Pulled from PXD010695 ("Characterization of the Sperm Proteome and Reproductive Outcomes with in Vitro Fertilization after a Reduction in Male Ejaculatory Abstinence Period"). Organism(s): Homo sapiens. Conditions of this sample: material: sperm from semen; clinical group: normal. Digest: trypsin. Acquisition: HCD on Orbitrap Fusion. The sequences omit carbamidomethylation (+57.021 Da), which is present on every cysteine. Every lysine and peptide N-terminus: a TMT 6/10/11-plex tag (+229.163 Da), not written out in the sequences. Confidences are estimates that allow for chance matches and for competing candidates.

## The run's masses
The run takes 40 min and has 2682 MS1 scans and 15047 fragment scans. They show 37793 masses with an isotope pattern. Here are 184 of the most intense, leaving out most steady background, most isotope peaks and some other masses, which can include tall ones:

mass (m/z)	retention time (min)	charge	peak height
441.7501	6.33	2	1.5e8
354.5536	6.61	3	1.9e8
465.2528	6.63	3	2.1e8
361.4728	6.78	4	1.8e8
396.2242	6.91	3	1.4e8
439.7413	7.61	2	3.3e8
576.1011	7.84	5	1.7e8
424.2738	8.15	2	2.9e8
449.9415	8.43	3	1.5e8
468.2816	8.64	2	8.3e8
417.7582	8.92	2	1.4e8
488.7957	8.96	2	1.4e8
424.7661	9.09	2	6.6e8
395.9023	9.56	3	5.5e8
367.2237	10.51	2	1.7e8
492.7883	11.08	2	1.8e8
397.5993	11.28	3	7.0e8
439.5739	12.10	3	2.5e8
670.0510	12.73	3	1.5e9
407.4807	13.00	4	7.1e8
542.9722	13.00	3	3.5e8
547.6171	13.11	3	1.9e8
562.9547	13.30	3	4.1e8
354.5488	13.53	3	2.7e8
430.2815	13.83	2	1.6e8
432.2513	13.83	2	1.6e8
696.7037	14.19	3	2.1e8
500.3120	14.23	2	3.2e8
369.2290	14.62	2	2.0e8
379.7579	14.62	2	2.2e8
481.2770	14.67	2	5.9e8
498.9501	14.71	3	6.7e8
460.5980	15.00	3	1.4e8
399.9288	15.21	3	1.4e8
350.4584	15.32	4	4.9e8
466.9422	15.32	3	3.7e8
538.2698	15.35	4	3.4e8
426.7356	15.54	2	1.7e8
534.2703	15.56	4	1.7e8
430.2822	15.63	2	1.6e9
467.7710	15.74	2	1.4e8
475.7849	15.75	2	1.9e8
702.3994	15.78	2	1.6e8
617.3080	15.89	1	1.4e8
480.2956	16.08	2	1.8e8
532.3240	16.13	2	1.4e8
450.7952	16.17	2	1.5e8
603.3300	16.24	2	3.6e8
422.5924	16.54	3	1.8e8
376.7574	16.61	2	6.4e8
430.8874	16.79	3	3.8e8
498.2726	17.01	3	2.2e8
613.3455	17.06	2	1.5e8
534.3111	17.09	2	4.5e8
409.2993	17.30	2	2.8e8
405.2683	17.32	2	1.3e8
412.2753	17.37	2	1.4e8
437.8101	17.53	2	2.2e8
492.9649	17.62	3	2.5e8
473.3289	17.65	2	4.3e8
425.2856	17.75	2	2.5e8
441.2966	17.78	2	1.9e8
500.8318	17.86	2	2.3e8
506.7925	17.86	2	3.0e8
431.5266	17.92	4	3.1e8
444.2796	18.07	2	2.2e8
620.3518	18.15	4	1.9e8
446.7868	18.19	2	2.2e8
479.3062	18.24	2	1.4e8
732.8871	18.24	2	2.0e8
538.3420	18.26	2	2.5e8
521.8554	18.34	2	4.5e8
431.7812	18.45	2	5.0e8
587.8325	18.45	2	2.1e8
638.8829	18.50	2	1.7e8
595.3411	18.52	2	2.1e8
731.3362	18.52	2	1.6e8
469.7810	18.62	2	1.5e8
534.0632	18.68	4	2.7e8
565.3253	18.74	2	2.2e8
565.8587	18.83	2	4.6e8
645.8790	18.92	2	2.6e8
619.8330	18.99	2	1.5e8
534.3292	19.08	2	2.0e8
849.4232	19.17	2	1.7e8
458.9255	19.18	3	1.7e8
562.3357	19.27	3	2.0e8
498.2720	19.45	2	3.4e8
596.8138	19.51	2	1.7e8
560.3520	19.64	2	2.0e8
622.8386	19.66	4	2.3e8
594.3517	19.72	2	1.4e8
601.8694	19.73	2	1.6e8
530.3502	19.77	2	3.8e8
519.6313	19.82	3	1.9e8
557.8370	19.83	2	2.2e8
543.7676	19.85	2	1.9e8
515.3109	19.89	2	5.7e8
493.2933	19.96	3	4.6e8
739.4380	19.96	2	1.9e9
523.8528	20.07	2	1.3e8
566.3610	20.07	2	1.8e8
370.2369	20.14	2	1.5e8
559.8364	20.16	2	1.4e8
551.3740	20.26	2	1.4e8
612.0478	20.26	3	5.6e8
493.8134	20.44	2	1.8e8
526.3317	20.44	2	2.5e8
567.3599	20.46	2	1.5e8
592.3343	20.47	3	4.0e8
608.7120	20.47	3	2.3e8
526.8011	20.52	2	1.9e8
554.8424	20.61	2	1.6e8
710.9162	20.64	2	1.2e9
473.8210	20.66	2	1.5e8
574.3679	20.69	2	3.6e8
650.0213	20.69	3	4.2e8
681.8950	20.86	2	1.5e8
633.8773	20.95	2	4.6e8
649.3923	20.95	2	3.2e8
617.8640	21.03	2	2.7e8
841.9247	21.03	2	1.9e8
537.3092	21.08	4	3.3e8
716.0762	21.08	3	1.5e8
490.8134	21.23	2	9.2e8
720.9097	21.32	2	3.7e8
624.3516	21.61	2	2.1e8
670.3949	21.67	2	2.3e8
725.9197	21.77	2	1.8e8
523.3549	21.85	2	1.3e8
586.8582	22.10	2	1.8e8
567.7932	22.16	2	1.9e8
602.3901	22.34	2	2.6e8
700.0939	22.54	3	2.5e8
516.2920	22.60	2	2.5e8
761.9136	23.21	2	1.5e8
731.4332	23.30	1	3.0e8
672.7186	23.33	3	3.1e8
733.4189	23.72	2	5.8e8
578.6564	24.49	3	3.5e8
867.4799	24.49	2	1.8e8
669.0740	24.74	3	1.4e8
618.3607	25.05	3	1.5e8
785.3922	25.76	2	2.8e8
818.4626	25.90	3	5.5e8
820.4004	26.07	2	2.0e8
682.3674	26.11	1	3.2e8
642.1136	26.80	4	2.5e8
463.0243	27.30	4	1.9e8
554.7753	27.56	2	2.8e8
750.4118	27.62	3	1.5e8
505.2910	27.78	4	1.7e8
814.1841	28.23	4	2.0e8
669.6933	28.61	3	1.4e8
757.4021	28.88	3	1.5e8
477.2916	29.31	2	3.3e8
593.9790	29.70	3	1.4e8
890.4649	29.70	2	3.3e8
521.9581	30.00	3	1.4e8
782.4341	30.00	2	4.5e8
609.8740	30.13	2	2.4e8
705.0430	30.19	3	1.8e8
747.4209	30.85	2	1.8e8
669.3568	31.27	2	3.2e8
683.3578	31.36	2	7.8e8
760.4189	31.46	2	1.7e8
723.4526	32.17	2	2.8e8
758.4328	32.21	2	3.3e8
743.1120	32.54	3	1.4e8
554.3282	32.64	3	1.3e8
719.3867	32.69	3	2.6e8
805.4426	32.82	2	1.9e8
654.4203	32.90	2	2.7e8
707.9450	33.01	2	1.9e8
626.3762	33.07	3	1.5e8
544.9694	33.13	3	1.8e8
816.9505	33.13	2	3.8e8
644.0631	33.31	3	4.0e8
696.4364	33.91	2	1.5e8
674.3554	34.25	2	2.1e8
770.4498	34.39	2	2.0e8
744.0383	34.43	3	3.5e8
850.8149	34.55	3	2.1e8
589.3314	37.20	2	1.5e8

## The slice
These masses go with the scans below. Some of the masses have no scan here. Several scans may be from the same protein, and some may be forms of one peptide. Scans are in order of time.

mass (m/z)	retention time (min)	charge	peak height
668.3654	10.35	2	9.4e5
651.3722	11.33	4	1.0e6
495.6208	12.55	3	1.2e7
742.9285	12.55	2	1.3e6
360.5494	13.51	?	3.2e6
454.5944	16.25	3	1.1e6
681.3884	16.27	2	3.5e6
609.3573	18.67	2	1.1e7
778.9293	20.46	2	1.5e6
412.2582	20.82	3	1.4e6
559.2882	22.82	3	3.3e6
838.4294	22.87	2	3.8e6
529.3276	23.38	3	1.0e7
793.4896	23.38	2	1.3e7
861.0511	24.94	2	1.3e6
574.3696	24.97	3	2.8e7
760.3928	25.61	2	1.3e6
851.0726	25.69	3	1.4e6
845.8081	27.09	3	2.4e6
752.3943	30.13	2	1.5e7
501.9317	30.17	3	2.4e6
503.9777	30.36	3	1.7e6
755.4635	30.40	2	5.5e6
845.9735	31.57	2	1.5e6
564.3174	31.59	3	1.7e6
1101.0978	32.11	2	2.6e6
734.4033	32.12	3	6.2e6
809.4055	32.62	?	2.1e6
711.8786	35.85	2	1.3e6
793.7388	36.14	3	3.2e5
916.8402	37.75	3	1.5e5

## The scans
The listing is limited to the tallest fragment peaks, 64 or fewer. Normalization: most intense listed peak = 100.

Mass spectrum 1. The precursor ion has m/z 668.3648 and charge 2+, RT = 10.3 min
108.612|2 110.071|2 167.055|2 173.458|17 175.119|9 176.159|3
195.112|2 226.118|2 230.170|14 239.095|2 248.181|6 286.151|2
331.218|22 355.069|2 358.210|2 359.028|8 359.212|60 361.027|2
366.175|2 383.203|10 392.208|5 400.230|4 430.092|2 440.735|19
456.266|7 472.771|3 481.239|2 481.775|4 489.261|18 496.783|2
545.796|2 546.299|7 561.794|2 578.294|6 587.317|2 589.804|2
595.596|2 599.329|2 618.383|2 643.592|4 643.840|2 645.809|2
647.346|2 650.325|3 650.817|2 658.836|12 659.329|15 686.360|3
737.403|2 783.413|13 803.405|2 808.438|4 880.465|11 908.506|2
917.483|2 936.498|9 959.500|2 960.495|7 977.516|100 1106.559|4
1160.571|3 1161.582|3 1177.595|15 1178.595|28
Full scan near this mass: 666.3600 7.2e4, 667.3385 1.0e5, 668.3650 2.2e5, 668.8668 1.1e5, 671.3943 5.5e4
Explained peaks:
m/z 175.12: y1
m/z 400.23: y3
m/z 599.33: y5
m/z 686.36: y6
m/z 783.41: y7
m/z 392.21: y7 2+
m/z 880.47: y8
m/z 440.74: y8 2+
m/z 977.52: y9
m/z 489.26: y9 2+
m/z 359.21: b1
m/z 456.27: b2
m/z 737.40: b5
m/z 808.44: b6
m/z 936.50: b7
m/z 286.15: y2-NH3
m/z 383.20: y3-NH3
m/z 959.50: y9-H2O
m/z 960.50: y9-NH3
m/z 331.22: a1
m/z 908.51: a7
m/z 195.11: internal PP
m/z 226.12: internal QP
m/z 481.24: internal PPSAQ
m/z 578.29: internal PPPSAQ
m/z 230.17: cleaved tag
Leading candidate: EPPPSAQPQR (0.99)
From: Protein WWC3 (WWC3, Q9ULE0)

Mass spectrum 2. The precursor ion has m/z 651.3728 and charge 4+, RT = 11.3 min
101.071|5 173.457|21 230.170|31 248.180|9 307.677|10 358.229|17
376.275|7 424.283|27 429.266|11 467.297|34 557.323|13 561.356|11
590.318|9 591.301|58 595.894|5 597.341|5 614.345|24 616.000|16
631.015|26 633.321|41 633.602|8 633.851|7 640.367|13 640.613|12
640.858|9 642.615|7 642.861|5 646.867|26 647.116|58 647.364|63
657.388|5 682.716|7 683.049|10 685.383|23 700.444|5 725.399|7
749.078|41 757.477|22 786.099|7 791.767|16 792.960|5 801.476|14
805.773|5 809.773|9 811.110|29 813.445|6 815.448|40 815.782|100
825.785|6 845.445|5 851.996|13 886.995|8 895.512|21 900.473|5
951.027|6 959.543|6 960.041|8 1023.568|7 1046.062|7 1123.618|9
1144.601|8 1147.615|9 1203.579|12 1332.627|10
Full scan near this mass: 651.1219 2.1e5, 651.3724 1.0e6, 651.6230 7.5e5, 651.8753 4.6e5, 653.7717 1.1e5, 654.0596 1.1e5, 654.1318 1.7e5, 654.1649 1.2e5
Explained peaks:
m/z 376.28: y1
m/z 561.36: y3
m/z 757.48: y5
m/z 424.28: y7 3+
m/z 700.44: y8 2+
m/z 467.30: y8 3+
m/z 801.48: y10 2+
m/z 852.00: y11 2+
m/z 895.51: y12 2+
m/z 597.34: y12 3+
m/z 959.54: y13 2+
m/z 1023.57: y15 2+
m/z 682.72: y15 3+
m/z 725.40: y16 3+
m/z 749.08: y17 3+
m/z 358.23: b1
m/z 429.27: b2
m/z 557.32: b3
m/z 614.35: b4
m/z 685.38: b5
m/z 813.45: b6
m/z 900.47: b7
m/z 1203.58: b10
m/z 1332.63: b11
m/z 845.45: b12 2+
m/z 616.00: b13 3+
m/z 792.96: y10-NH3 2+
m/z 887.00: y12-NH3 2+
m/z 951.03: y13-NH3 2+
m/z 657.39: a5
m/z 646.87: precursor-H2O 4+
m/z 647.12: precursor-NH3 4+
m/z 101.07: immonium Q
m/z 230.17: cleaved tag
m/z 647.36: precursor-NH3 4+ isotope
m/z 683.05: y15 3+ isotope
m/z 960.04: y13 2+ isotope
Leading candidate: QAQGAQSTSDEKRPVGQK (0.90)
From: Phosphatidylinositol 4-phosphate 5-kinase type-1 gamma (PIP5K1C, O60331)

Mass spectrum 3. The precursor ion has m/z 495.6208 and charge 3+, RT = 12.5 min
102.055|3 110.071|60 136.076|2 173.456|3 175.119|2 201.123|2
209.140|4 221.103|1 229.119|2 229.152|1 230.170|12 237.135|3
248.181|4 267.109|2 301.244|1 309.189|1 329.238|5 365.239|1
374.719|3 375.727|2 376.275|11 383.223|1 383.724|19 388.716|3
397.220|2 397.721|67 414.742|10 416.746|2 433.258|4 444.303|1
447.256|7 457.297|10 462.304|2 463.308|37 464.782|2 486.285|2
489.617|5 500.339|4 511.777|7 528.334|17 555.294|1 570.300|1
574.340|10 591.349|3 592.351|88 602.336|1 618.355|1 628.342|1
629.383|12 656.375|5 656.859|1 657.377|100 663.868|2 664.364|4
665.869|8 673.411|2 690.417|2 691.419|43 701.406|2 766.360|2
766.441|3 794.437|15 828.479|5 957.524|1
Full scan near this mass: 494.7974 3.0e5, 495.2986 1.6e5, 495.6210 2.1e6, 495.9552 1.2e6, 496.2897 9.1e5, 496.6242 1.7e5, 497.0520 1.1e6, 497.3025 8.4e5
Explained peaks:
m/z 376.28: y1
m/z 463.31: y2
m/z 592.35: y3
m/z 691.42: y4
m/z 828.48: y5
m/z 414.74: y5 2+
m/z 957.52: y6
m/z 329.24: b1
m/z 457.30: b2
m/z 528.33: b3
m/z 657.38: b4
m/z 794.44: b5
m/z 397.72: b5 2+
m/z 447.26: b6 2+
m/z 511.78: b7 2+
m/z 555.29: b8 2+
m/z 574.34: y3-H2O
m/z 673.41: y4-H2O
m/z 570.30: y8-NH3 2+
m/z 388.72: b5-H2O 2+
m/z 301.24: a1
m/z 500.34: a3
m/z 629.38: a4
m/z 766.44: a5
m/z 489.62: precursor-H2O 3+
m/z 201.12: internal VE-CO
m/z 209.14: internal HV-CO
m/z 229.12: internal VE
m/z 237.14: internal HV
m/z 267.11: internal EH
m/z 102.06: immonium E
m/z 110.07: immonium H
m/z 230.17: cleaved tag
Leading candidate: VQAEHVESK (0.99)
From: T-complex protein 1 subunit zeta-2 (CCT6B, Q92526)

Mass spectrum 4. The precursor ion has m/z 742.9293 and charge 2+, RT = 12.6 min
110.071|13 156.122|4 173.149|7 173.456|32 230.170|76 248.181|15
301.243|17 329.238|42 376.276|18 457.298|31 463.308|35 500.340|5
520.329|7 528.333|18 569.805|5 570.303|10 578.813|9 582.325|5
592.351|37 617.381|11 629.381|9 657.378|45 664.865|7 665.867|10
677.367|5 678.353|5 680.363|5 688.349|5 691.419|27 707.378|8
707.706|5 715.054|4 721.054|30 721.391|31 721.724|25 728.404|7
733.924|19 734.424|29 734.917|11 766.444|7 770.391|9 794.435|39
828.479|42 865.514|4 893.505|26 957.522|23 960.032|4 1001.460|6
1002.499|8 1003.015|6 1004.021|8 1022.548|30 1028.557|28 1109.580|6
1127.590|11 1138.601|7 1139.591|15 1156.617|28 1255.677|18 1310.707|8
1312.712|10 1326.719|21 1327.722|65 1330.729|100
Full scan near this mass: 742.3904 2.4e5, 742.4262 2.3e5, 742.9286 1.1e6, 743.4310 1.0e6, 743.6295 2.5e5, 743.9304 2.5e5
The same neutral mass as scan 3, in a different charge state and at about the same time. The peaks in common include scan 3's b4, b5, y1, y2, y3, y4, y5 and y6.
Explained peaks:
m/z 376.28: y1
m/z 463.31: y2
m/z 592.35: y3
m/z 691.42: y4
m/z 828.48: y5
m/z 957.52: y6
m/z 1028.56: y7
m/z 1156.62: y8
m/z 578.81: y8 2+
m/z 329.24: b1
m/z 457.30: b2
m/z 528.33: b3
m/z 657.38: b4
m/z 794.44: b5
m/z 893.51: b6
m/z 1022.55: b7
m/z 1109.58: b8
m/z 1138.60: y8-H2O
m/z 1139.59: y8-NH3
m/z 569.81: y8-H2O 2+
m/z 570.30: y8-NH3 2+
m/z 301.24: a1
m/z 500.34: a3
m/z 629.38: a4
m/z 766.44: a5
m/z 865.51: a6
m/z 733.92: precursor-H2O 2+
m/z 110.07: immonium H
m/z 230.17: cleaved tag
m/z 734.42: precursor-H2O 2+ isotope
Leading candidate: VQAEHVESK (0.99)
From: T-complex protein 1 subunit zeta-2 (CCT6B, Q92526)

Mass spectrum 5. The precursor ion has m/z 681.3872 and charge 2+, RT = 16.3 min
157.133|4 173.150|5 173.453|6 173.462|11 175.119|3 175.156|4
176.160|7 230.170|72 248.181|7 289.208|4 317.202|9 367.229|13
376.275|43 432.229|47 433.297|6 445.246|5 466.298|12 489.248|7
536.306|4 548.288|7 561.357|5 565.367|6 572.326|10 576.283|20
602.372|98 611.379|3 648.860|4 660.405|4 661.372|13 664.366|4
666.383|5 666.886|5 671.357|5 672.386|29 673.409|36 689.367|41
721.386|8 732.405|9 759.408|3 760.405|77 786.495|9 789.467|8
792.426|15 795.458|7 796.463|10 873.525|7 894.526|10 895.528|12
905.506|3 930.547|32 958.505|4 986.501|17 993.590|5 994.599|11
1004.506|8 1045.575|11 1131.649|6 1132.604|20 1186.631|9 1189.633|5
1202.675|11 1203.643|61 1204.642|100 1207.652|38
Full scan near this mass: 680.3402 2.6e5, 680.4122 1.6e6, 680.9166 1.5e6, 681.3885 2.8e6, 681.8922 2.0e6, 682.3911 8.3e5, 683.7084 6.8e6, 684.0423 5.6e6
Explained peaks:
m/z 376.28: y1
m/z 602.37: y3
m/z 673.41: y4
m/z 786.50: y5
m/z 873.53: y6
m/z 930.55: y7
m/z 1045.58: y8
m/z 317.20: b1
m/z 432.23: b2
m/z 489.25: b3
m/z 576.28: b4
m/z 689.37: b5
m/z 760.41: b6
m/z 986.50: b8
m/z 671.36: b5-H2O
m/z 289.21: a1
m/z 548.29: a4
m/z 661.37: a5
m/z 732.41: a6
m/z 958.51: a8
m/z 672.39: precursor-H2O 2+
m/z 230.17: cleaved tag
Leading candidate: SDGSLAPEK (0.99)
From: N-acetylgalactosamine kinase (GALK2, Q01415)
Likely co-fragmented peptide: HVVGQFSK, charge 2, m/z 680.41; its peaks: b2 466.30, b3 565.37, y5 795.46, y6 894.53, y7 993.59

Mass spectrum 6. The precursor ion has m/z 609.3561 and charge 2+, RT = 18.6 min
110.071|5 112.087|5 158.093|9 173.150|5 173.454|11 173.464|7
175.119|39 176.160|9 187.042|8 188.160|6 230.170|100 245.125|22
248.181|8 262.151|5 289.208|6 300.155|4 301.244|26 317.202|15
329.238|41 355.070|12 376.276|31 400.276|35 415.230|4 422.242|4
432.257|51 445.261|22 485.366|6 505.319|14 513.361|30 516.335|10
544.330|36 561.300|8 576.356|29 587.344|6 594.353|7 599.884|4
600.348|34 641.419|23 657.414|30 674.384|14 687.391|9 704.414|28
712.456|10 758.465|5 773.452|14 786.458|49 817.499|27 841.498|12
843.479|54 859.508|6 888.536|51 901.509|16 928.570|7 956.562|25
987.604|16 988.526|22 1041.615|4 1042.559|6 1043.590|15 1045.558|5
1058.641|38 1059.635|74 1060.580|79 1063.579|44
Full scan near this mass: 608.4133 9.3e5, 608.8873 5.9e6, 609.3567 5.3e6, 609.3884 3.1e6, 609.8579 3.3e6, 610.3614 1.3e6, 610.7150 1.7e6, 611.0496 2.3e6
Explained peaks:
m/z 175.12: y1
m/z 262.15: y2
m/z 432.26: y4
m/z 561.30: y5
m/z 674.38: y6
m/z 773.45: y7
m/z 901.51: y8
m/z 317.20: b1
m/z 445.26: b2
m/z 544.33: b3
m/z 657.41: b4
m/z 786.46: b5
m/z 843.48: b6
m/z 956.56: b7
m/z 1043.59: b8
m/z 158.09: y1-NH3
m/z 245.13: y2-NH3
m/z 415.23: y4-NH3
m/z 289.21: a1
m/z 516.34: a3
m/z 758.47: a5
m/z 928.57: a7
m/z 600.35: precursor-H2O 2+
m/z 300.16: internal IEG
m/z 112.09: immonium R-NH3
m/z 230.17: cleaved tag
Leading candidate: SQVIEGISR (0.99)
From: Phosphofurin acidic cluster sorting protein 1 (PACS1, Q6VY07)

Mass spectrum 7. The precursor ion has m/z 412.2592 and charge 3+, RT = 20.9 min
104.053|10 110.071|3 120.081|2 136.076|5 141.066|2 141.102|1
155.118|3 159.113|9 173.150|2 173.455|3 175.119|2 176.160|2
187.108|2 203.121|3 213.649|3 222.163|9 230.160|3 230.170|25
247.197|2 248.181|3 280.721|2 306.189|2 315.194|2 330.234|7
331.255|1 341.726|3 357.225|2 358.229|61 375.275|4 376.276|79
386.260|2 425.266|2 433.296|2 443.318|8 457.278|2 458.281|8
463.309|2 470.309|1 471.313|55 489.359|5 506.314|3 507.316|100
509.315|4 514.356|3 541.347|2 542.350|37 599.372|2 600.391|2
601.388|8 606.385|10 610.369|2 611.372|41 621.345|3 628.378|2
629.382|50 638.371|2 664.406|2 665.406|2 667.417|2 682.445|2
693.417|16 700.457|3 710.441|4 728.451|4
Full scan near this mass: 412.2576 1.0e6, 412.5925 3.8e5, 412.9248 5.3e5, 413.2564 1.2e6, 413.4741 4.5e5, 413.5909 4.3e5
Explained peaks:
m/z 376.28: y1
m/z 507.32: y2
m/z 606.39: y3
m/z 693.42: y4
m/z 358.23: b1
m/z 471.31: b2
m/z 542.35: b3
m/z 629.38: b4
m/z 728.45: b5
m/z 611.37: b4-H2O
m/z 710.44: b5-H2O
m/z 330.23: a1
m/z 443.32: a2
m/z 514.36: a3
m/z 601.39: a4
m/z 700.46: a5
m/z 159.11: internal SV-CO
m/z 187.11: internal SV
m/z 104.05: immonium M
m/z 230.17: cleaved tag
Leading candidate: QIASVMK (0.99)
From: Aspartate aminotransferase, cytoplasmic (GOT1, P17174)

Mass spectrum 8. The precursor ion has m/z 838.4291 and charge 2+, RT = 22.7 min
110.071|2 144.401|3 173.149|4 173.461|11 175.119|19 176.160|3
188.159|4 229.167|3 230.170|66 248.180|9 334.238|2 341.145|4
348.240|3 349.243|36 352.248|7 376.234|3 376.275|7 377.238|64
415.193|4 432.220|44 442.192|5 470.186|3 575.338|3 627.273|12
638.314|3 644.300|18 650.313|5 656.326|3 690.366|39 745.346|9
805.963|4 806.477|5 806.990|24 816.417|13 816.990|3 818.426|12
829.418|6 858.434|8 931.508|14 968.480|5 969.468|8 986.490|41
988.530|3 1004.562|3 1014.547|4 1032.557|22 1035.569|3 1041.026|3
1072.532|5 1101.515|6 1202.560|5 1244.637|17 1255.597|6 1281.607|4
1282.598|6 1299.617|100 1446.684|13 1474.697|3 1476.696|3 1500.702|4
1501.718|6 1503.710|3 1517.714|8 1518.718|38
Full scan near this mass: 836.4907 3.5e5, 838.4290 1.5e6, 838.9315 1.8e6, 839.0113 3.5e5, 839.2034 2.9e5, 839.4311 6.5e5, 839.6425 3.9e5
Explained peaks:
m/z 175.12: y1
m/z 432.22: y3
m/z 644.30: y5
m/z 745.35: y6
m/z 858.43: y7
m/z 986.49: y8
m/z 1101.52: y9
m/z 1202.56: y10
m/z 1299.62: y11
m/z 650.31: y11 2+
m/z 377.24: b1
m/z 575.34: b3
m/z 690.37: b4
m/z 818.43: b5
m/z 931.51: b6
m/z 1032.56: b7
m/z 1244.64: b9
m/z 415.19: y3-NH3
m/z 627.27: y5-NH3
m/z 968.48: y8-H2O
m/z 969.47: y8-NH3
m/z 1281.61: y11-H2O
m/z 1282.60: y11-NH3
m/z 1014.55: b7-H2O
m/z 349.24: a1
m/z 1004.56: a7
m/z 829.42: precursor-H2O 2+
m/z 341.15: internal PDQ
m/z 442.19: internal PTDQ
m/z 470.19: internal PDQE
m/z 656.33: internal PTDQLT
m/z 230.17: cleaved tag
Leading candidate: FPTDQLTPDQER (0.99)
From: Myeloperoxidase (MPO, P05164)

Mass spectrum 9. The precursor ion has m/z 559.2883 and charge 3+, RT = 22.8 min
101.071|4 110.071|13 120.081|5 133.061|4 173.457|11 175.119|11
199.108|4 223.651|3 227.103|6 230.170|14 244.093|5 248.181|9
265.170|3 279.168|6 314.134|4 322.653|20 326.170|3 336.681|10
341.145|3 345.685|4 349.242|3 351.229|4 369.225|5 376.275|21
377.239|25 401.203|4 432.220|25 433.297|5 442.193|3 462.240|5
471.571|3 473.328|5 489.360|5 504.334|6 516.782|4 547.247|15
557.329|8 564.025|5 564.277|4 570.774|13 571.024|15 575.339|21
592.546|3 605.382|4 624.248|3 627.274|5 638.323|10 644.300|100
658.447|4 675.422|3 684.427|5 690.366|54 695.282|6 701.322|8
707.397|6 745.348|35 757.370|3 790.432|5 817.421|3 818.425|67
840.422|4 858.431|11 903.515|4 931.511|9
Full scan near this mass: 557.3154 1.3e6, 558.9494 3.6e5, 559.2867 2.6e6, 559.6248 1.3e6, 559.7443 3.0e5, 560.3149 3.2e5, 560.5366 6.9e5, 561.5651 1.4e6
Same neutral mass as scan 8, at another charge and at about the same time. Shared peaks include that scan's b4, b5, b6, y1, y3, y5, y6 and y7.
Explained peaks:
m/z 175.12: y1
m/z 432.22: y3
m/z 547.25: y4
m/z 644.30: y5
m/z 322.65: y5 2+
m/z 745.35: y6
m/z 858.43: y7
m/z 377.24: b1
m/z 575.34: b3
m/z 690.37: b4
m/z 818.43: b5
m/z 931.51: b6
m/z 627.27: y5-NH3
m/z 840.42: y7-H2O
m/z 557.33: b3-H2O
m/z 349.24: a1
m/z 790.43: a5
m/z 903.52: a6
m/z 199.11: internal PT
m/z 244.09: internal DQ
m/z 314.13: internal PTD
m/z 341.15: internal PDQ
m/z 442.19: internal PTDQ
m/z 101.07: immonium Q
m/z 120.08: immonium F
m/z 230.17: cleaved tag
Leading candidate: FPTDQLTPDQER (0.99)
From: Myeloperoxidase (MPO, P05164)

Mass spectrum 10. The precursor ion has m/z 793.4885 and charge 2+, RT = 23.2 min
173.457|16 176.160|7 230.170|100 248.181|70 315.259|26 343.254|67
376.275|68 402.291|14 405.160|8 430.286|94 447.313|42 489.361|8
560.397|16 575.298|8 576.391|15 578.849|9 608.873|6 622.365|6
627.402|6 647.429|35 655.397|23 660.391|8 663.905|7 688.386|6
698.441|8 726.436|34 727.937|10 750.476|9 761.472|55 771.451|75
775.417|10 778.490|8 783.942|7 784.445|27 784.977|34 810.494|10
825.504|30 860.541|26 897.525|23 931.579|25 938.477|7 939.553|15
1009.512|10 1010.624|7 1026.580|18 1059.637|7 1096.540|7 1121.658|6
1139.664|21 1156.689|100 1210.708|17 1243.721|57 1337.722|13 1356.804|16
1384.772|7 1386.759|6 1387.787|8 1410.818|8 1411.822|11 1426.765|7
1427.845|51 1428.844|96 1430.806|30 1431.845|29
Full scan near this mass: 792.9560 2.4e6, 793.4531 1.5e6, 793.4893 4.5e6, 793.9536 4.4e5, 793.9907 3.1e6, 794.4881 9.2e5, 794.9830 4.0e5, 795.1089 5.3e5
Explained peaks:
m/z 376.28: y1
m/z 447.31: y2
m/z 560.40: y3
m/z 647.43: y4
m/z 761.47: y5
m/z 860.54: y6
m/z 931.58: y7
m/z 1059.64: y8
m/z 1156.69: y9
m/z 578.85: y9 2+
m/z 1243.72: y10
m/z 622.37: y10 2+
m/z 343.25: b1
m/z 430.29: b2
m/z 655.40: b4
m/z 726.44: b5
m/z 825.50: b6
m/z 939.55: b7
m/z 1026.58: b8
m/z 1139.66: b9
m/z 1210.71: b10
m/z 1121.66: b9-H2O
m/z 315.26: a1
m/z 402.29: a2
m/z 627.40: a4
m/z 698.44: a5
m/z 784.98: precursor-NH3 2+
m/z 230.17: cleaved tag
Leading candidate: LSPQAVNSIAK (0.99)
From: Sorcin (SRI, P30626)

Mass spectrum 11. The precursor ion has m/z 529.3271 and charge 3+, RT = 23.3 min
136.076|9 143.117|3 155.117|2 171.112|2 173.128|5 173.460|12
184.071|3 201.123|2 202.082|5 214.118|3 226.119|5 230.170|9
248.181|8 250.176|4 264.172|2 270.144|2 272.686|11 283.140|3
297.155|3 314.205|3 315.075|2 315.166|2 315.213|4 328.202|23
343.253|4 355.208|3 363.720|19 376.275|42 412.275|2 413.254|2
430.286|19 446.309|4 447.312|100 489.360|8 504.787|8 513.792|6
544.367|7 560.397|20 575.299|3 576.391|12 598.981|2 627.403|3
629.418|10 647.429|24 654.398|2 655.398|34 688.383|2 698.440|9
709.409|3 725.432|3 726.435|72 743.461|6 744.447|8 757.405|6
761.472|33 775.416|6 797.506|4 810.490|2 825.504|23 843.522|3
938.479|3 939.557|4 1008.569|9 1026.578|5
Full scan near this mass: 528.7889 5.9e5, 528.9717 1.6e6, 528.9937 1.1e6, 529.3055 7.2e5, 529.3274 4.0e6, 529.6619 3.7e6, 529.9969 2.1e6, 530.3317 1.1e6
Same neutral mass as scan 10, at another charge and at about the same time. Recurring here: that scan's b5, b6, b8, y1, y2, y3, y4 and y5.
Explained peaks:
m/z 376.28: y1
m/z 447.31: y2
m/z 560.40: y3
m/z 647.43: y4
m/z 761.47: y5
m/z 343.25: b1
m/z 430.29: b2
m/z 655.40: b4
m/z 726.44: b5
m/z 825.50: b6
m/z 1026.58: b8
m/z 629.42: y4-H2O
m/z 315.21: y4-H2O 2+
m/z 743.46: y5-H2O
m/z 744.45: y5-NH3
m/z 412.28: b2-H2O
m/z 709.41: b5-NH3
m/z 1008.57: b8-H2O
m/z 627.40: a4
m/z 698.44: a5
m/z 797.51: a6
m/z 143.12: internal AV-CO
m/z 171.11: internal AV
m/z 173.13: internal SI-CO
m/z 184.07: internal NS-H2O
m/z 201.12: internal SI
m/z 202.08: internal NS
m/z 214.12: internal VN
m/z 226.12: internal PQ
m/z 297.16: internal PQA
m/z 315.17: internal NSI
m/z 230.17: cleaved tag
Leading candidate: LSPQAVNSIAK (0.99)
From: Sorcin (SRI, P30626)

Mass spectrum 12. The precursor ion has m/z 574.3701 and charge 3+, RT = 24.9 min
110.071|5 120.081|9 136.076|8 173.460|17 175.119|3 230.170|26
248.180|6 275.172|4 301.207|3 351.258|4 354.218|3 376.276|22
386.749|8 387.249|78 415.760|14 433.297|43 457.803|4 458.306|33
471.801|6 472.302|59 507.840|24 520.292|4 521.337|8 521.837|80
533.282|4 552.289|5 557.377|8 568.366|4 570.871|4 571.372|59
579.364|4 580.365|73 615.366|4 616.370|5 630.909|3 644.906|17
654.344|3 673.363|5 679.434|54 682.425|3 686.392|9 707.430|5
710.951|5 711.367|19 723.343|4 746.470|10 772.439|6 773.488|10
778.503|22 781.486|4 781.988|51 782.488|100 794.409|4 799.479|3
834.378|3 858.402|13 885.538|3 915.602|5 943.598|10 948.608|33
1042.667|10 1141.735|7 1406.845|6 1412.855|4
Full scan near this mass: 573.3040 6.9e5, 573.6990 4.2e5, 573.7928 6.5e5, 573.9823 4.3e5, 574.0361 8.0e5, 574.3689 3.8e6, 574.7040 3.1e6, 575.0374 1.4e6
Explained peaks:
m/z 376.28: y1
m/z 433.30: y2
m/z 580.37: y3
m/z 679.43: y4
m/z 778.50: y5
m/z 948.61: y7
m/z 710.95: y9 2+
m/z 301.21: b1
m/z 773.49: b3
m/z 387.25: b3 2+
m/z 415.76: b4 2+
m/z 943.60: b5
m/z 472.30: b5 2+
m/z 1042.67: b6
m/z 521.84: b6 2+
m/z 1141.74: b7
m/z 571.37: b7 2+
m/z 644.91: b8 2+
m/z 915.60: a5
m/z 568.37: precursor-H2O 3+
m/z 120.08: immonium F
m/z 230.17: cleaved tag
Leading candidate: AKDGLVVFGK (0.99)
From: Secernin-1 (SCRN1, Q12765)

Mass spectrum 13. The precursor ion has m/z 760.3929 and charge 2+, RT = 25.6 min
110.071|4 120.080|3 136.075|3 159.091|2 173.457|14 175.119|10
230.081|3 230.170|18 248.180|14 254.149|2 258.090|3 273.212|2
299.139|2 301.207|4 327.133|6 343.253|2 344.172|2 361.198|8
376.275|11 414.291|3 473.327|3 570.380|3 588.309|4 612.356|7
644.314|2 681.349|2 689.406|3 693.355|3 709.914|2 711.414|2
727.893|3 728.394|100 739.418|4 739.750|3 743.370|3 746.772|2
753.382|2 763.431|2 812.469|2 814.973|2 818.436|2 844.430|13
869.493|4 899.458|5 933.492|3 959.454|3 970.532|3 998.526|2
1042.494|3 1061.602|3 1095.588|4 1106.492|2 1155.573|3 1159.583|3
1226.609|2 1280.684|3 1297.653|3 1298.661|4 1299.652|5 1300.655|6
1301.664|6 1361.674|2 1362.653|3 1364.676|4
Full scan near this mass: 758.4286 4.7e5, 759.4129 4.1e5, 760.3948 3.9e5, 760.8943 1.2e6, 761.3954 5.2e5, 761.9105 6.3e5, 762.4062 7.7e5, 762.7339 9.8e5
Explained peaks:
m/z 175.12: y1
m/z 361.20: y2
m/z 644.31: y5
m/z 844.43: y7
m/z 959.45: y8
m/z 1106.49: y9
m/z 301.21: b1
m/z 414.29: b2
m/z 933.49: b7
m/z 1159.58: b9
m/z 344.17: y2-NH3
m/z 1042.49: y9-CH4SO
m/z 1155.57: y10-CH4SO
m/z 612.36: b4-CH4SO
m/z 812.47: b6-CH4SO
m/z 869.49: b7-CH4SO
m/z 1095.59: b9-CH4SO
m/z 273.21: a1
m/z 728.39: precursor-CH4SO 2+
m/z 159.09: immonium W
m/z 230.17: cleaved tag
Leading candidate: ALM[+15.9949]DSLGPEWR (0.99)
From: Mitochondrial import receptor subunit TOM34 (TOMM34, Q15785)

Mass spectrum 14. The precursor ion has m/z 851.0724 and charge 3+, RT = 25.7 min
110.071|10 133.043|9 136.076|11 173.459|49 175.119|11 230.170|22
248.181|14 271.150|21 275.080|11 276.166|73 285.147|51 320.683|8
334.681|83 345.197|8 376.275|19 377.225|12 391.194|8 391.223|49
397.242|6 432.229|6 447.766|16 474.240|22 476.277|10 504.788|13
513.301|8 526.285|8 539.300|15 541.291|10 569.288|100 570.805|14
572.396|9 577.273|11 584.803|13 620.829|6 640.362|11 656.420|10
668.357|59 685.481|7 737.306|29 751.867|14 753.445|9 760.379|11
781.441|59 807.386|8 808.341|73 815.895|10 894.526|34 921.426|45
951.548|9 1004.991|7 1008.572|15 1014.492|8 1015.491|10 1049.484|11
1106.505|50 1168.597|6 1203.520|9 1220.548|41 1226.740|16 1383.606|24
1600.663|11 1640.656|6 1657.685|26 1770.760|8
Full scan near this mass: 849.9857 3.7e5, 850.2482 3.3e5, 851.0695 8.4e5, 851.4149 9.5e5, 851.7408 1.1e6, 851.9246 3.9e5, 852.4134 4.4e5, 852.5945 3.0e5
Explained peaks:
m/z 175.12: y1
m/z 276.17: y2
m/z 391.19: y3
m/z 577.27: y4
m/z 737.31: y5
m/z 808.34: y6
m/z 921.43: y7
m/z 1049.48: y8
m/z 1106.51: y9
m/z 1220.55: y10
m/z 1383.61: y11
m/z 1600.66: y13
m/z 1657.69: y14
m/z 1770.76: y15
m/z 345.20: b1
m/z 432.23: b2
m/z 569.29: b3
m/z 285.15: b3 2+
m/z 668.36: b4
m/z 334.68: b4 2+
m/z 781.44: b5
m/z 391.22: b5 2+
m/z 894.53: b6
m/z 447.77: b6 2+
m/z 951.55: b7
m/z 476.28: b7 2+
m/z 1008.57: b8
m/z 504.79: b8 2+
m/z 1168.60: b9
m/z 584.80: b9 2+
m/z 751.87: b12 2+
m/z 815.90: b13 2+
m/z 1203.52: y10-NH3
m/z 1640.66: y14-NH3
m/z 807.39: b13-NH3 2+
m/z 541.29: a3
m/z 640.36: a4
m/z 753.45: a5
m/z 275.08: internal GGC
m/z 110.07: immonium H
m/z 133.04: immonium C(cam)
m/z 136.08: immonium Y
m/z 230.17: cleaved tag
Leading candidate: DSHVLLGGCYNGQIACWDTR (0.99)
From: Dynein axonemal intermediate chain 2 (DNAI2, Q9GZS0)

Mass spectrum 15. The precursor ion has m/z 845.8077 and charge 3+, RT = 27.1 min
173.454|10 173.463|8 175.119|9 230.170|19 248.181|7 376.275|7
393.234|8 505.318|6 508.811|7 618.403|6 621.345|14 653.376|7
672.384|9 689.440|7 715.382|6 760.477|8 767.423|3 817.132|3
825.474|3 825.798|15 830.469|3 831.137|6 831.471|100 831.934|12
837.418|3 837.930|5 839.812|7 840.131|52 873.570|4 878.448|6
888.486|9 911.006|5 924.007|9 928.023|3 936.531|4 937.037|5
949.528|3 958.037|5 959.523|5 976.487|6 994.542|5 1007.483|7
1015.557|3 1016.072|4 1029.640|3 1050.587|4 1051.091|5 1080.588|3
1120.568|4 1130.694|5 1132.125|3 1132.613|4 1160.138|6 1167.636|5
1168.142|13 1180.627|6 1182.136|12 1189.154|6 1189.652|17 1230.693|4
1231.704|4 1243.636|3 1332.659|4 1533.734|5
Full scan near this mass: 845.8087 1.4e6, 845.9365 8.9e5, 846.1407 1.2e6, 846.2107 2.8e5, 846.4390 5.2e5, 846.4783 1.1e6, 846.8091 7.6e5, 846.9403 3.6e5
Explained peaks:
m/z 376.28: y1
m/z 505.32: y2
m/z 618.40: y3
m/z 689.44: y4
m/z 760.48: y5
m/z 873.57: y6
m/z 1230.69: y9
m/z 508.81: b6 2+
m/z 653.38: b9 2+
m/z 767.42: b11 2+
m/z 831.93: b12 2+
m/z 888.49: b13 2+
m/z 924.01: b14 2+
m/z 959.52: b15 2+
m/z 1016.07: b16 2+
m/z 1080.59: b17 2+
m/z 839.81: precursor-H2O 3+
m/z 230.17: cleaved tag
m/z 1231.70: y9 isotope
Leading candidate: GSLGKDTTSPMELAALEK (0.90)
From: Phosphofurin acidic cluster sorting protein 1 (PACS1, Q6VY07)

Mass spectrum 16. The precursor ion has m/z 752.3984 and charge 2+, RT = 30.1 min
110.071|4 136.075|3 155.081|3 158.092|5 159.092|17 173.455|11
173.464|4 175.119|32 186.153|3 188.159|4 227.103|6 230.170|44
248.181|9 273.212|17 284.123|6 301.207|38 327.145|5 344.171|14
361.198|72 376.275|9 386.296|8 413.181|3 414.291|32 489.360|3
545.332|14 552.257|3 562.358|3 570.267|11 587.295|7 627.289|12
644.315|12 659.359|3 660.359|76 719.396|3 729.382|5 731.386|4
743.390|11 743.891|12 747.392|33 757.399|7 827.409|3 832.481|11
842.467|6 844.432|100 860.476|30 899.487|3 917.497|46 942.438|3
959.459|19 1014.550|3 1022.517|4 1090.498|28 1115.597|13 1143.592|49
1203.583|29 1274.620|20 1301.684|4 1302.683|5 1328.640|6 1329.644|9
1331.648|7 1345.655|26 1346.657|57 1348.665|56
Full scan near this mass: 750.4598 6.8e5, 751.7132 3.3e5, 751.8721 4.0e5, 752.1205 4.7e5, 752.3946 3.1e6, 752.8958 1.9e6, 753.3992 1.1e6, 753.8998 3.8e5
Against scan 13, this peptide measures about 15.99 Da lighter. Shared peaks include that scan's b1, b2, y1, y2, y5, y7 and y8. Shifted by that mass: that scan's b7 to 917.50, b9 to 1143.59, y9 to 1090.50.
Explained peaks:
m/z 175.12: y1
m/z 361.20: y2
m/z 587.30: y4
m/z 644.32: y5
m/z 757.40: y6
m/z 844.43: y7
m/z 959.46: y8
m/z 1090.50: y9
m/z 1203.58: y10
m/z 301.21: b1
m/z 414.29: b2
m/z 545.33: b3
m/z 660.36: b4
m/z 747.39: b5
m/z 860.48: b6
m/z 917.50: b7
m/z 1014.55: b8
m/z 1143.59: b9
m/z 158.09: y1-NH3
m/z 344.17: y2-NH3
m/z 570.27: y4-NH3
m/z 627.29: y5-NH3
m/z 827.41: y7-NH3
m/z 942.44: y8-NH3
m/z 729.38: b5-H2O
m/z 842.47: b6-H2O
m/z 899.49: b7-H2O
m/z 273.21: a1
m/z 386.30: a2
m/z 719.40: a5
m/z 832.48: a6
m/z 1115.60: a9
m/z 743.39: precursor-H2O 2+
m/z 155.08: internal GP
m/z 227.10: internal PE
m/z 284.12: internal GPE
m/z 413.18: internal PEW
m/z 159.09: immonium W
m/z 230.17: cleaved tag
m/z 743.89: precursor-H2O 2+ isotope
Leading candidate: ALMDSLGPEWR (0.99)
From: Mitochondrial import receptor subunit TOM34 (TOMM34, Q15785)

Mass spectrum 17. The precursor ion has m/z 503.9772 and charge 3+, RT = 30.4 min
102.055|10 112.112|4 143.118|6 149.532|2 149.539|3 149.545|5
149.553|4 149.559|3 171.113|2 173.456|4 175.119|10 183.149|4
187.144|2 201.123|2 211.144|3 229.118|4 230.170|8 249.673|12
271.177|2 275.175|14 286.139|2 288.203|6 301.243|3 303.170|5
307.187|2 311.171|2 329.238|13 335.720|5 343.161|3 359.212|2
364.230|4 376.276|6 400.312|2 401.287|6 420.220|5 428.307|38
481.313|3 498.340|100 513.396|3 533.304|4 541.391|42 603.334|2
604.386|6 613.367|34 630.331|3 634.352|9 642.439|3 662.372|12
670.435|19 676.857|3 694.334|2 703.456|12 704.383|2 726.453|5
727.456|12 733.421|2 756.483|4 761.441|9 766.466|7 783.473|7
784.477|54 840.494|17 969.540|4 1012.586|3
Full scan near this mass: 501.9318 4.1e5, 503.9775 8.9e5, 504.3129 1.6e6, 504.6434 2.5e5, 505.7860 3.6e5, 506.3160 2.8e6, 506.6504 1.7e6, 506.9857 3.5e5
Explained peaks:
m/z 175.12: y1
m/z 288.20: y2
m/z 401.29: y3
m/z 498.34: y4
m/z 249.67: y4 2+
m/z 613.37: y5
m/z 307.19: y5 2+
m/z 726.45: y6
m/z 783.47: y7
m/z 840.49: y8
m/z 969.54: y9
m/z 329.24: b1
m/z 428.31: b2
m/z 541.39: b3
m/z 670.44: b4
m/z 727.46: b5
m/z 784.48: b6
m/z 1012.59: b8
m/z 271.18: y2-NH3
m/z 481.31: y4-NH3
m/z 533.30: y10-NH3 2+
m/z 766.47: b6-H2O
m/z 301.24: a1
m/z 400.31: a2
m/z 513.40: a3
m/z 642.44: a4
m/z 756.48: a6
m/z 143.12: internal GI-CO
m/z 171.11: internal GI
m/z 183.15: internal PI-CO
m/z 201.12: internal ID-CO
m/z 211.14: internal PI
m/z 229.12: internal ID
m/z 286.14: internal GID
m/z 343.16: internal GGID
m/z 102.06: immonium E
m/z 230.17: cleaved tag
Leading candidate: VVLEGGIDPILR (0.99)
From: Myeloperoxidase (MPO, P05164)

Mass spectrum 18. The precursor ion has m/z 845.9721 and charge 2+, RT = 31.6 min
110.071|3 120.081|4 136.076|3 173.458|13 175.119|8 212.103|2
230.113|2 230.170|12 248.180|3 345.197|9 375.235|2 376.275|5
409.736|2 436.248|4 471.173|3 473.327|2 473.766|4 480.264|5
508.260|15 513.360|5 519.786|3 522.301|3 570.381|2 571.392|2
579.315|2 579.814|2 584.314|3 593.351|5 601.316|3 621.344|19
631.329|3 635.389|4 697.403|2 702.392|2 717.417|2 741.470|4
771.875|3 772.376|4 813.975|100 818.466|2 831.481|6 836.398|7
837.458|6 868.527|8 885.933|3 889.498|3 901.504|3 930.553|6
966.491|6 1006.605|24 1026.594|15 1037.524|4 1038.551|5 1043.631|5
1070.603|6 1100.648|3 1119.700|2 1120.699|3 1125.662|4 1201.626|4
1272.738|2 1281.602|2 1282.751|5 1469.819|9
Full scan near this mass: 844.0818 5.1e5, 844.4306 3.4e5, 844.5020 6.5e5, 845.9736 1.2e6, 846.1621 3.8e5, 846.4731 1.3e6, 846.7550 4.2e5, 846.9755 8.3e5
Explained peaks:
m/z 175.12: y1
m/z 1070.60: y10
m/z 345.20: b1
m/z 508.26: b2
m/z 621.34: b3
m/z 831.48: b5
m/z 930.55: b6
m/z 1043.63: b7
m/z 1100.65: b8
m/z 584.31: y6-CH4SO
m/z 697.40: y7-CH4SO
m/z 1006.61: y10-CH4SO
m/z 1282.75: y12-CH4SO
m/z 480.26: a2
m/z 593.35: a3
m/z 813.98: precursor-CH4SO 2+
m/z 837.46: precursor-NH3 2+
m/z 136.08: immonium Y
m/z 230.17: cleaved tag
Leading candidate: DYLPLVLGPTAM[+15.9949]R (0.99)
From: Myeloperoxidase (MPO, P05164)

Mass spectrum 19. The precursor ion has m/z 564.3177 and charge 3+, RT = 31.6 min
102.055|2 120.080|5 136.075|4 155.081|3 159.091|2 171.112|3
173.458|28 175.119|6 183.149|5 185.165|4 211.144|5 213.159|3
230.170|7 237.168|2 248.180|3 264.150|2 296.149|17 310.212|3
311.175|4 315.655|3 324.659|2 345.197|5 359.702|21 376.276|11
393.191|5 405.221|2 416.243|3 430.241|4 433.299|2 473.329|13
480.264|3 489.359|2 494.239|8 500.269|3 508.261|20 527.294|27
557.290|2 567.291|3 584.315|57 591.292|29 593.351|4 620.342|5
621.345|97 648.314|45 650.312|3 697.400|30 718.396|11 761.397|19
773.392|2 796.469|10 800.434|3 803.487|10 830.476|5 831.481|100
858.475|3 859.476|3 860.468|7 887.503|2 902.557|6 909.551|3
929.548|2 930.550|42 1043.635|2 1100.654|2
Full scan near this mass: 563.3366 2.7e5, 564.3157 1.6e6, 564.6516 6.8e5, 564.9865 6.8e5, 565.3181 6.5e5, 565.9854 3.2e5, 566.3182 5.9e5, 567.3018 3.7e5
Same neutral mass as scan 18, at another charge and at about the same time. Recurring here: that scan's b1, b2, b3, b5, b6, b7, b8 and y1.
Explained peaks:
m/z 175.12: y1
m/z 393.19: y3
m/z 494.24: y4
m/z 591.29: y5
m/z 296.15: y5 2+
m/z 648.31: y6
m/z 324.66: y6 2+
m/z 761.40: y7
m/z 860.47: y8
m/z 345.20: b1
m/z 508.26: b2
m/z 621.35: b3
m/z 718.40: b4
m/z 831.48: b5
m/z 930.55: b6
m/z 1043.64: b7
m/z 1100.65: b8
m/z 430.24: y4-CH4SO
m/z 264.15: y5-CH4SO 2+
m/z 584.32: y6-CH4SO
m/z 315.66: y6-H2O 2+
m/z 697.40: y7-CH4SO
m/z 796.47: y8-CH4SO
m/z 909.55: y9-CH4SO
m/z 527.29: y10-NH3 2+
m/z 480.26: a2
m/z 593.35: a3
m/z 803.49: a5
m/z 902.56: a6
m/z 155.08: internal GP
m/z 171.11: internal LG
m/z 183.15: internal LP-CO
m/z 185.17: internal LV-CO
m/z 211.14: internal LP
m/z 213.16: internal LV
m/z 310.21: internal PLV
m/z 136.08: immonium Y
m/z 230.17: cleaved tag
Leading candidate: DYLPLVLGPTAM[+15.9949]R (0.99)
From: Myeloperoxidase (MPO, P05164)

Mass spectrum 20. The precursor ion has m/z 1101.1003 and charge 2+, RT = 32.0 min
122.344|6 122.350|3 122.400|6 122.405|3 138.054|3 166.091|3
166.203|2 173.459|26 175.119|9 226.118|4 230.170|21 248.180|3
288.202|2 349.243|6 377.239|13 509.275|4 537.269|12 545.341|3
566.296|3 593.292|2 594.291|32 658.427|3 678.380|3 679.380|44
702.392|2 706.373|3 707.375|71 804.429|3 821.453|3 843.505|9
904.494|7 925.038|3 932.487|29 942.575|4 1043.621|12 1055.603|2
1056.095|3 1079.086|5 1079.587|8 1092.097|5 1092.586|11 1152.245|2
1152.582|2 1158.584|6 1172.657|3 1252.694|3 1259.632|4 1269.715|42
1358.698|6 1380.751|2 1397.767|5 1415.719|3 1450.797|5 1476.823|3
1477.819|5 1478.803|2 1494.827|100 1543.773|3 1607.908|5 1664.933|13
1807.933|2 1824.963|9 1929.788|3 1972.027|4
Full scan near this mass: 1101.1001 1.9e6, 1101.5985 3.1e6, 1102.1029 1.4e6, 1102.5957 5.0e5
Explained peaks:
m/z 175.12: y1
m/z 288.20: y2
m/z 545.34: y5
m/z 658.43: y6
m/z 843.51: y8
m/z 942.58: y9
m/z 1043.62: y10
m/z 1172.66: y11
m/z 1269.72: y12
m/z 1397.77: y13
m/z 1494.83: y14
m/z 1607.91: y15
m/z 1664.93: y16
m/z 1824.96: y17
m/z 377.24: b1
m/z 537.27: b2
m/z 594.29: b3
m/z 707.38: b4
m/z 804.43: b5
m/z 932.49: b6
m/z 1158.58: b8
m/z 1259.63: b9
m/z 1358.70: b10
m/z 1415.72: b11
m/z 1543.77: b12
m/z 1252.69: y12-NH3
m/z 1380.75: y13-NH3
m/z 1476.82: y14-H2O
m/z 1807.93: y17-NH3
m/z 349.24: a1
m/z 509.28: a2
m/z 566.30: a3
m/z 679.38: a4
m/z 904.49: a6
m/z 1092.10: precursor-H2O 2+
m/z 1092.59: precursor-NH3 2+
m/z 226.12: internal PQ
m/z 230.17: cleaved tag
Leading candidate: FCGLPQPETVGQLGTVLR (0.99)
From: Myeloperoxidase (MPO, P05164)

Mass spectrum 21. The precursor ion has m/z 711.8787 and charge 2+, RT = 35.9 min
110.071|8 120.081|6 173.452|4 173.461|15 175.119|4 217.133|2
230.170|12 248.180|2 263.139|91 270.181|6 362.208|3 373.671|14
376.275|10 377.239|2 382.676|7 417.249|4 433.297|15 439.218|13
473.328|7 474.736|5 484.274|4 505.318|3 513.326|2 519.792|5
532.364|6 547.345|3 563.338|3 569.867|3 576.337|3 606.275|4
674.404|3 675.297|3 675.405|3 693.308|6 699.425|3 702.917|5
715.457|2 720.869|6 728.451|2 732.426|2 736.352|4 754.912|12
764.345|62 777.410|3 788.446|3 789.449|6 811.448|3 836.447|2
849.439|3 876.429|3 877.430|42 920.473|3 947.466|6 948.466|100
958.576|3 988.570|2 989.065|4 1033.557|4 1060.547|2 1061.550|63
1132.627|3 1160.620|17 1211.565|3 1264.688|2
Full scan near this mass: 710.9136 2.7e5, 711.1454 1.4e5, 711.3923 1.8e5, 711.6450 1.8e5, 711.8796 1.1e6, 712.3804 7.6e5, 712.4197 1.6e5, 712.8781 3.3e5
Explained peaks:
m/z 263.14: y2
m/z 362.21: y3
m/z 606.28: b3
m/z 693.31: b4
m/z 764.35: b5
m/z 877.43: b6
m/z 948.47: b7
m/z 1061.55: b8
m/z 1160.62: b9
m/z 1060.55: y10-H2O
m/z 675.30: b4-H2O
m/z 736.35: a5
m/z 849.44: a6
m/z 920.47: a7
m/z 1033.56: a8
m/z 1132.63: a9
m/z 120.08: immonium F
m/z 230.17: cleaved tag
Leading candidate: DCTSALALVPF (0.99)
From: Mitochondrial import receptor subunit TOM34 (TOMM34, Q15785)

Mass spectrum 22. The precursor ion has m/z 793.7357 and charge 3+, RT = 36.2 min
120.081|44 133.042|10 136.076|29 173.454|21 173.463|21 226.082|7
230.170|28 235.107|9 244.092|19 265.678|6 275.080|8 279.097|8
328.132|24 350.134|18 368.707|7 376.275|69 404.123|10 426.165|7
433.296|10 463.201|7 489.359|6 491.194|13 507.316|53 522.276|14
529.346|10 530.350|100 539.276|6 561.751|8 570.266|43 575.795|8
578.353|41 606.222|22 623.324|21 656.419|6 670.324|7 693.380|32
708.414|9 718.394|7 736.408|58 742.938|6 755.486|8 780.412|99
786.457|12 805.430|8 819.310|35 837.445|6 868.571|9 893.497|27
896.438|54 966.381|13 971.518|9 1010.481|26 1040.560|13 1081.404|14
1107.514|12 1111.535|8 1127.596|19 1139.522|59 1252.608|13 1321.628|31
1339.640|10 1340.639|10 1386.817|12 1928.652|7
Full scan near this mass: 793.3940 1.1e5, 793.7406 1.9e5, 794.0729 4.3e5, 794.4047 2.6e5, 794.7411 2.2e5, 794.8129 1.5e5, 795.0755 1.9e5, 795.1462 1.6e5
Explained peaks:
m/z 376.28: y1
m/z 507.32: y2
m/z 578.35: y3
m/z 693.38: y4
m/z 780.41: y5
m/z 893.50: y6
m/z 1040.56: y7
m/z 1127.60: y8
m/z 522.28: b2
m/z 623.32: b3
m/z 736.41: b4
m/z 896.44: b5
m/z 1010.48: b6
m/z 1139.52: b7
m/z 1252.61: b8
m/z 1339.64: b9
m/z 718.39: b4-H2O
m/z 1321.63: b9-H2O
m/z 708.41: a4
m/z 1111.54: a7
m/z 226.08: internal NE-H2O
m/z 235.11: internal SF
m/z 244.09: internal NE
m/z 275.08: internal CN
m/z 404.12: internal CNE
m/z 120.08: immonium F
m/z 133.04: immonium C(cam)
m/z 136.08: immonium Y
m/z 230.17: cleaved tag
m/z 1340.64: b9 isotope
Leading candidate: YETLCNELSFLSDAMK (0.99)
From: AMP deaminase 3 (AMPD3, Q01432)

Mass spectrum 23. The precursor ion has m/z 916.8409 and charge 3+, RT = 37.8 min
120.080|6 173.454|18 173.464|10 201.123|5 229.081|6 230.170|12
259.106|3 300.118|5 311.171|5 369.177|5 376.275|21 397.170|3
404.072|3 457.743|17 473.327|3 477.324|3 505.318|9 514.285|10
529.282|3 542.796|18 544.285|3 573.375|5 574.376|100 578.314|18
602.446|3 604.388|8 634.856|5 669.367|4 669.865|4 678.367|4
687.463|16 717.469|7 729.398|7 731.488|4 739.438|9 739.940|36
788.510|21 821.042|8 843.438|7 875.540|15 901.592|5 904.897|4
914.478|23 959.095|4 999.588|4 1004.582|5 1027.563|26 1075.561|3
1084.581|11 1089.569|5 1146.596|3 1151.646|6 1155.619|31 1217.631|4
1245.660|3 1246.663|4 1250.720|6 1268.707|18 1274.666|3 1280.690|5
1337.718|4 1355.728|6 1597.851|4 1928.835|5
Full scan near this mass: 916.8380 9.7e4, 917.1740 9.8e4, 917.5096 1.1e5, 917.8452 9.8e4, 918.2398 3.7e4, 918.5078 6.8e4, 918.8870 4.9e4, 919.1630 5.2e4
Explained peaks:
m/z 376.28: y1
m/z 477.32: y2
m/z 574.38: y3
m/z 687.46: y4
m/z 788.51: y5
m/z 875.54: y6
m/z 1004.58: y7
m/z 1151.65: y8
m/z 1280.69: y9
m/z 729.40: b4
m/z 843.44: b5
m/z 914.48: b6
m/z 1027.56: b7
m/z 1084.58: b8
m/z 1155.62: b9
m/z 1268.71: b10
m/z 1355.73: b11
m/z 1597.85: b13
m/z 1337.72: b11-H2O
m/z 201.12: internal IS
m/z 120.08: immonium F
m/z 230.17: cleaved tag
Leading candidate: EQLENALGAISLEFESTLPTK (0.99)
From: Dynein axonemal intermediate chain 2 (DNAI2, Q9GZS0)

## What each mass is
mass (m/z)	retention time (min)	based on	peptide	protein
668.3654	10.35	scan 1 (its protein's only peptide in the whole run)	EPPPSAQPQR	WWC3 (rests on one peptide)
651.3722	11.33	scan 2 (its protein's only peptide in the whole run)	QAQGAQSTSDEKRPVGQK	PIP5K1C (rests on one peptide)
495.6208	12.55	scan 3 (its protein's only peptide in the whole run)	VQAEHVESK	CCT6B (rests on one peptide)
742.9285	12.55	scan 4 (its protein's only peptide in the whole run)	VQAEHVESK	CCT6B (rests on one peptide)
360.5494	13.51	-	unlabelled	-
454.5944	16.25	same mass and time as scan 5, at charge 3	SDGSLAPEK	GALK2
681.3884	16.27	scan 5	SDGSLAPEK	GALK2
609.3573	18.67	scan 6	SQVIEGISR	PACS1
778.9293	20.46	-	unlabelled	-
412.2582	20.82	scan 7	QIASVMK	GOT1
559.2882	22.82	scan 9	FPTDQLTPDQER	MPO
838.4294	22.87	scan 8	FPTDQLTPDQER	MPO
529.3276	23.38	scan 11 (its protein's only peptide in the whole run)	LSPQAVNSIAK	SRI (rests on one peptide)
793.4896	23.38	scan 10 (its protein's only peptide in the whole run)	LSPQAVNSIAK	SRI (rests on one peptide)
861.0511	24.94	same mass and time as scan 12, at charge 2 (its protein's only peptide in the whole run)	AKDGLVVFGK	SCRN1 (rests on one peptide)
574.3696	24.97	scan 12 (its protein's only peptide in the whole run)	AKDGLVVFGK	SCRN1 (rests on one peptide)
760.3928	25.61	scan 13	ALM[+15.9949]DSLGPEWR	TOMM34
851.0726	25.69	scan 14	DSHVLLGGCYNGQIACWDTR	DNAI2
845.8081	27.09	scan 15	GSLGKDTTSPMELAALEK	PACS1
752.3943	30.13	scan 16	ALMDSLGPEWR	TOMM34
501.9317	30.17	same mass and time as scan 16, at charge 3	ALMDSLGPEWR	TOMM34
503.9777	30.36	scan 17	VVLEGGIDPILR	MPO
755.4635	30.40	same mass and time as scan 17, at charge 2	VVLEGGIDPILR	MPO
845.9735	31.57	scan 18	DYLPLVLGPTAM[+15.9949]R	MPO
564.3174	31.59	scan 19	DYLPLVLGPTAM[+15.9949]R	MPO
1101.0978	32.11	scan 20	FCGLPQPETVGQLGTVLR	MPO
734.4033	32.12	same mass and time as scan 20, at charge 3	FCGLPQPETVGQLGTVLR	MPO
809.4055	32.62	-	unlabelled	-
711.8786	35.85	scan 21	DCTSALALVPF	TOMM34
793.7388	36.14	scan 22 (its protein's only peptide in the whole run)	YETLCNELSFLSDAMK	AMPD3 (rests on one peptide)
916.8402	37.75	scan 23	EQLENALGAISLEFESTLPTK	DNAI2

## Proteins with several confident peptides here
- Scans 6 and 15: 2 peptides of Phosphofurin acidic cluster sorting protein 1 (PACS1, Q6VY07). These scans cover residues 422-439 and 904-912 of its 963 residues.
- Scans 8, 9, 17, 18, 19 and 20: 4 peptides of Myeloperoxidase (MPO, P05164). These scans cover residues 237-248, 461-473, 537-548 and 605-622 of its 745 residues.
- Scans 13, 16 and 21: 2 peptides of Mitochondrial import receptor subunit TOM34 (TOMM34, Q15785). These scans cover residues 73-83 and 131-141 of its 309 residues.
- Scans 14 and 23: 2 peptides of Dynein axonemal intermediate chain 2 (DNAI2, Q9GZS0). These scans cover residues 228-247 and 312-332 of its 605 residues.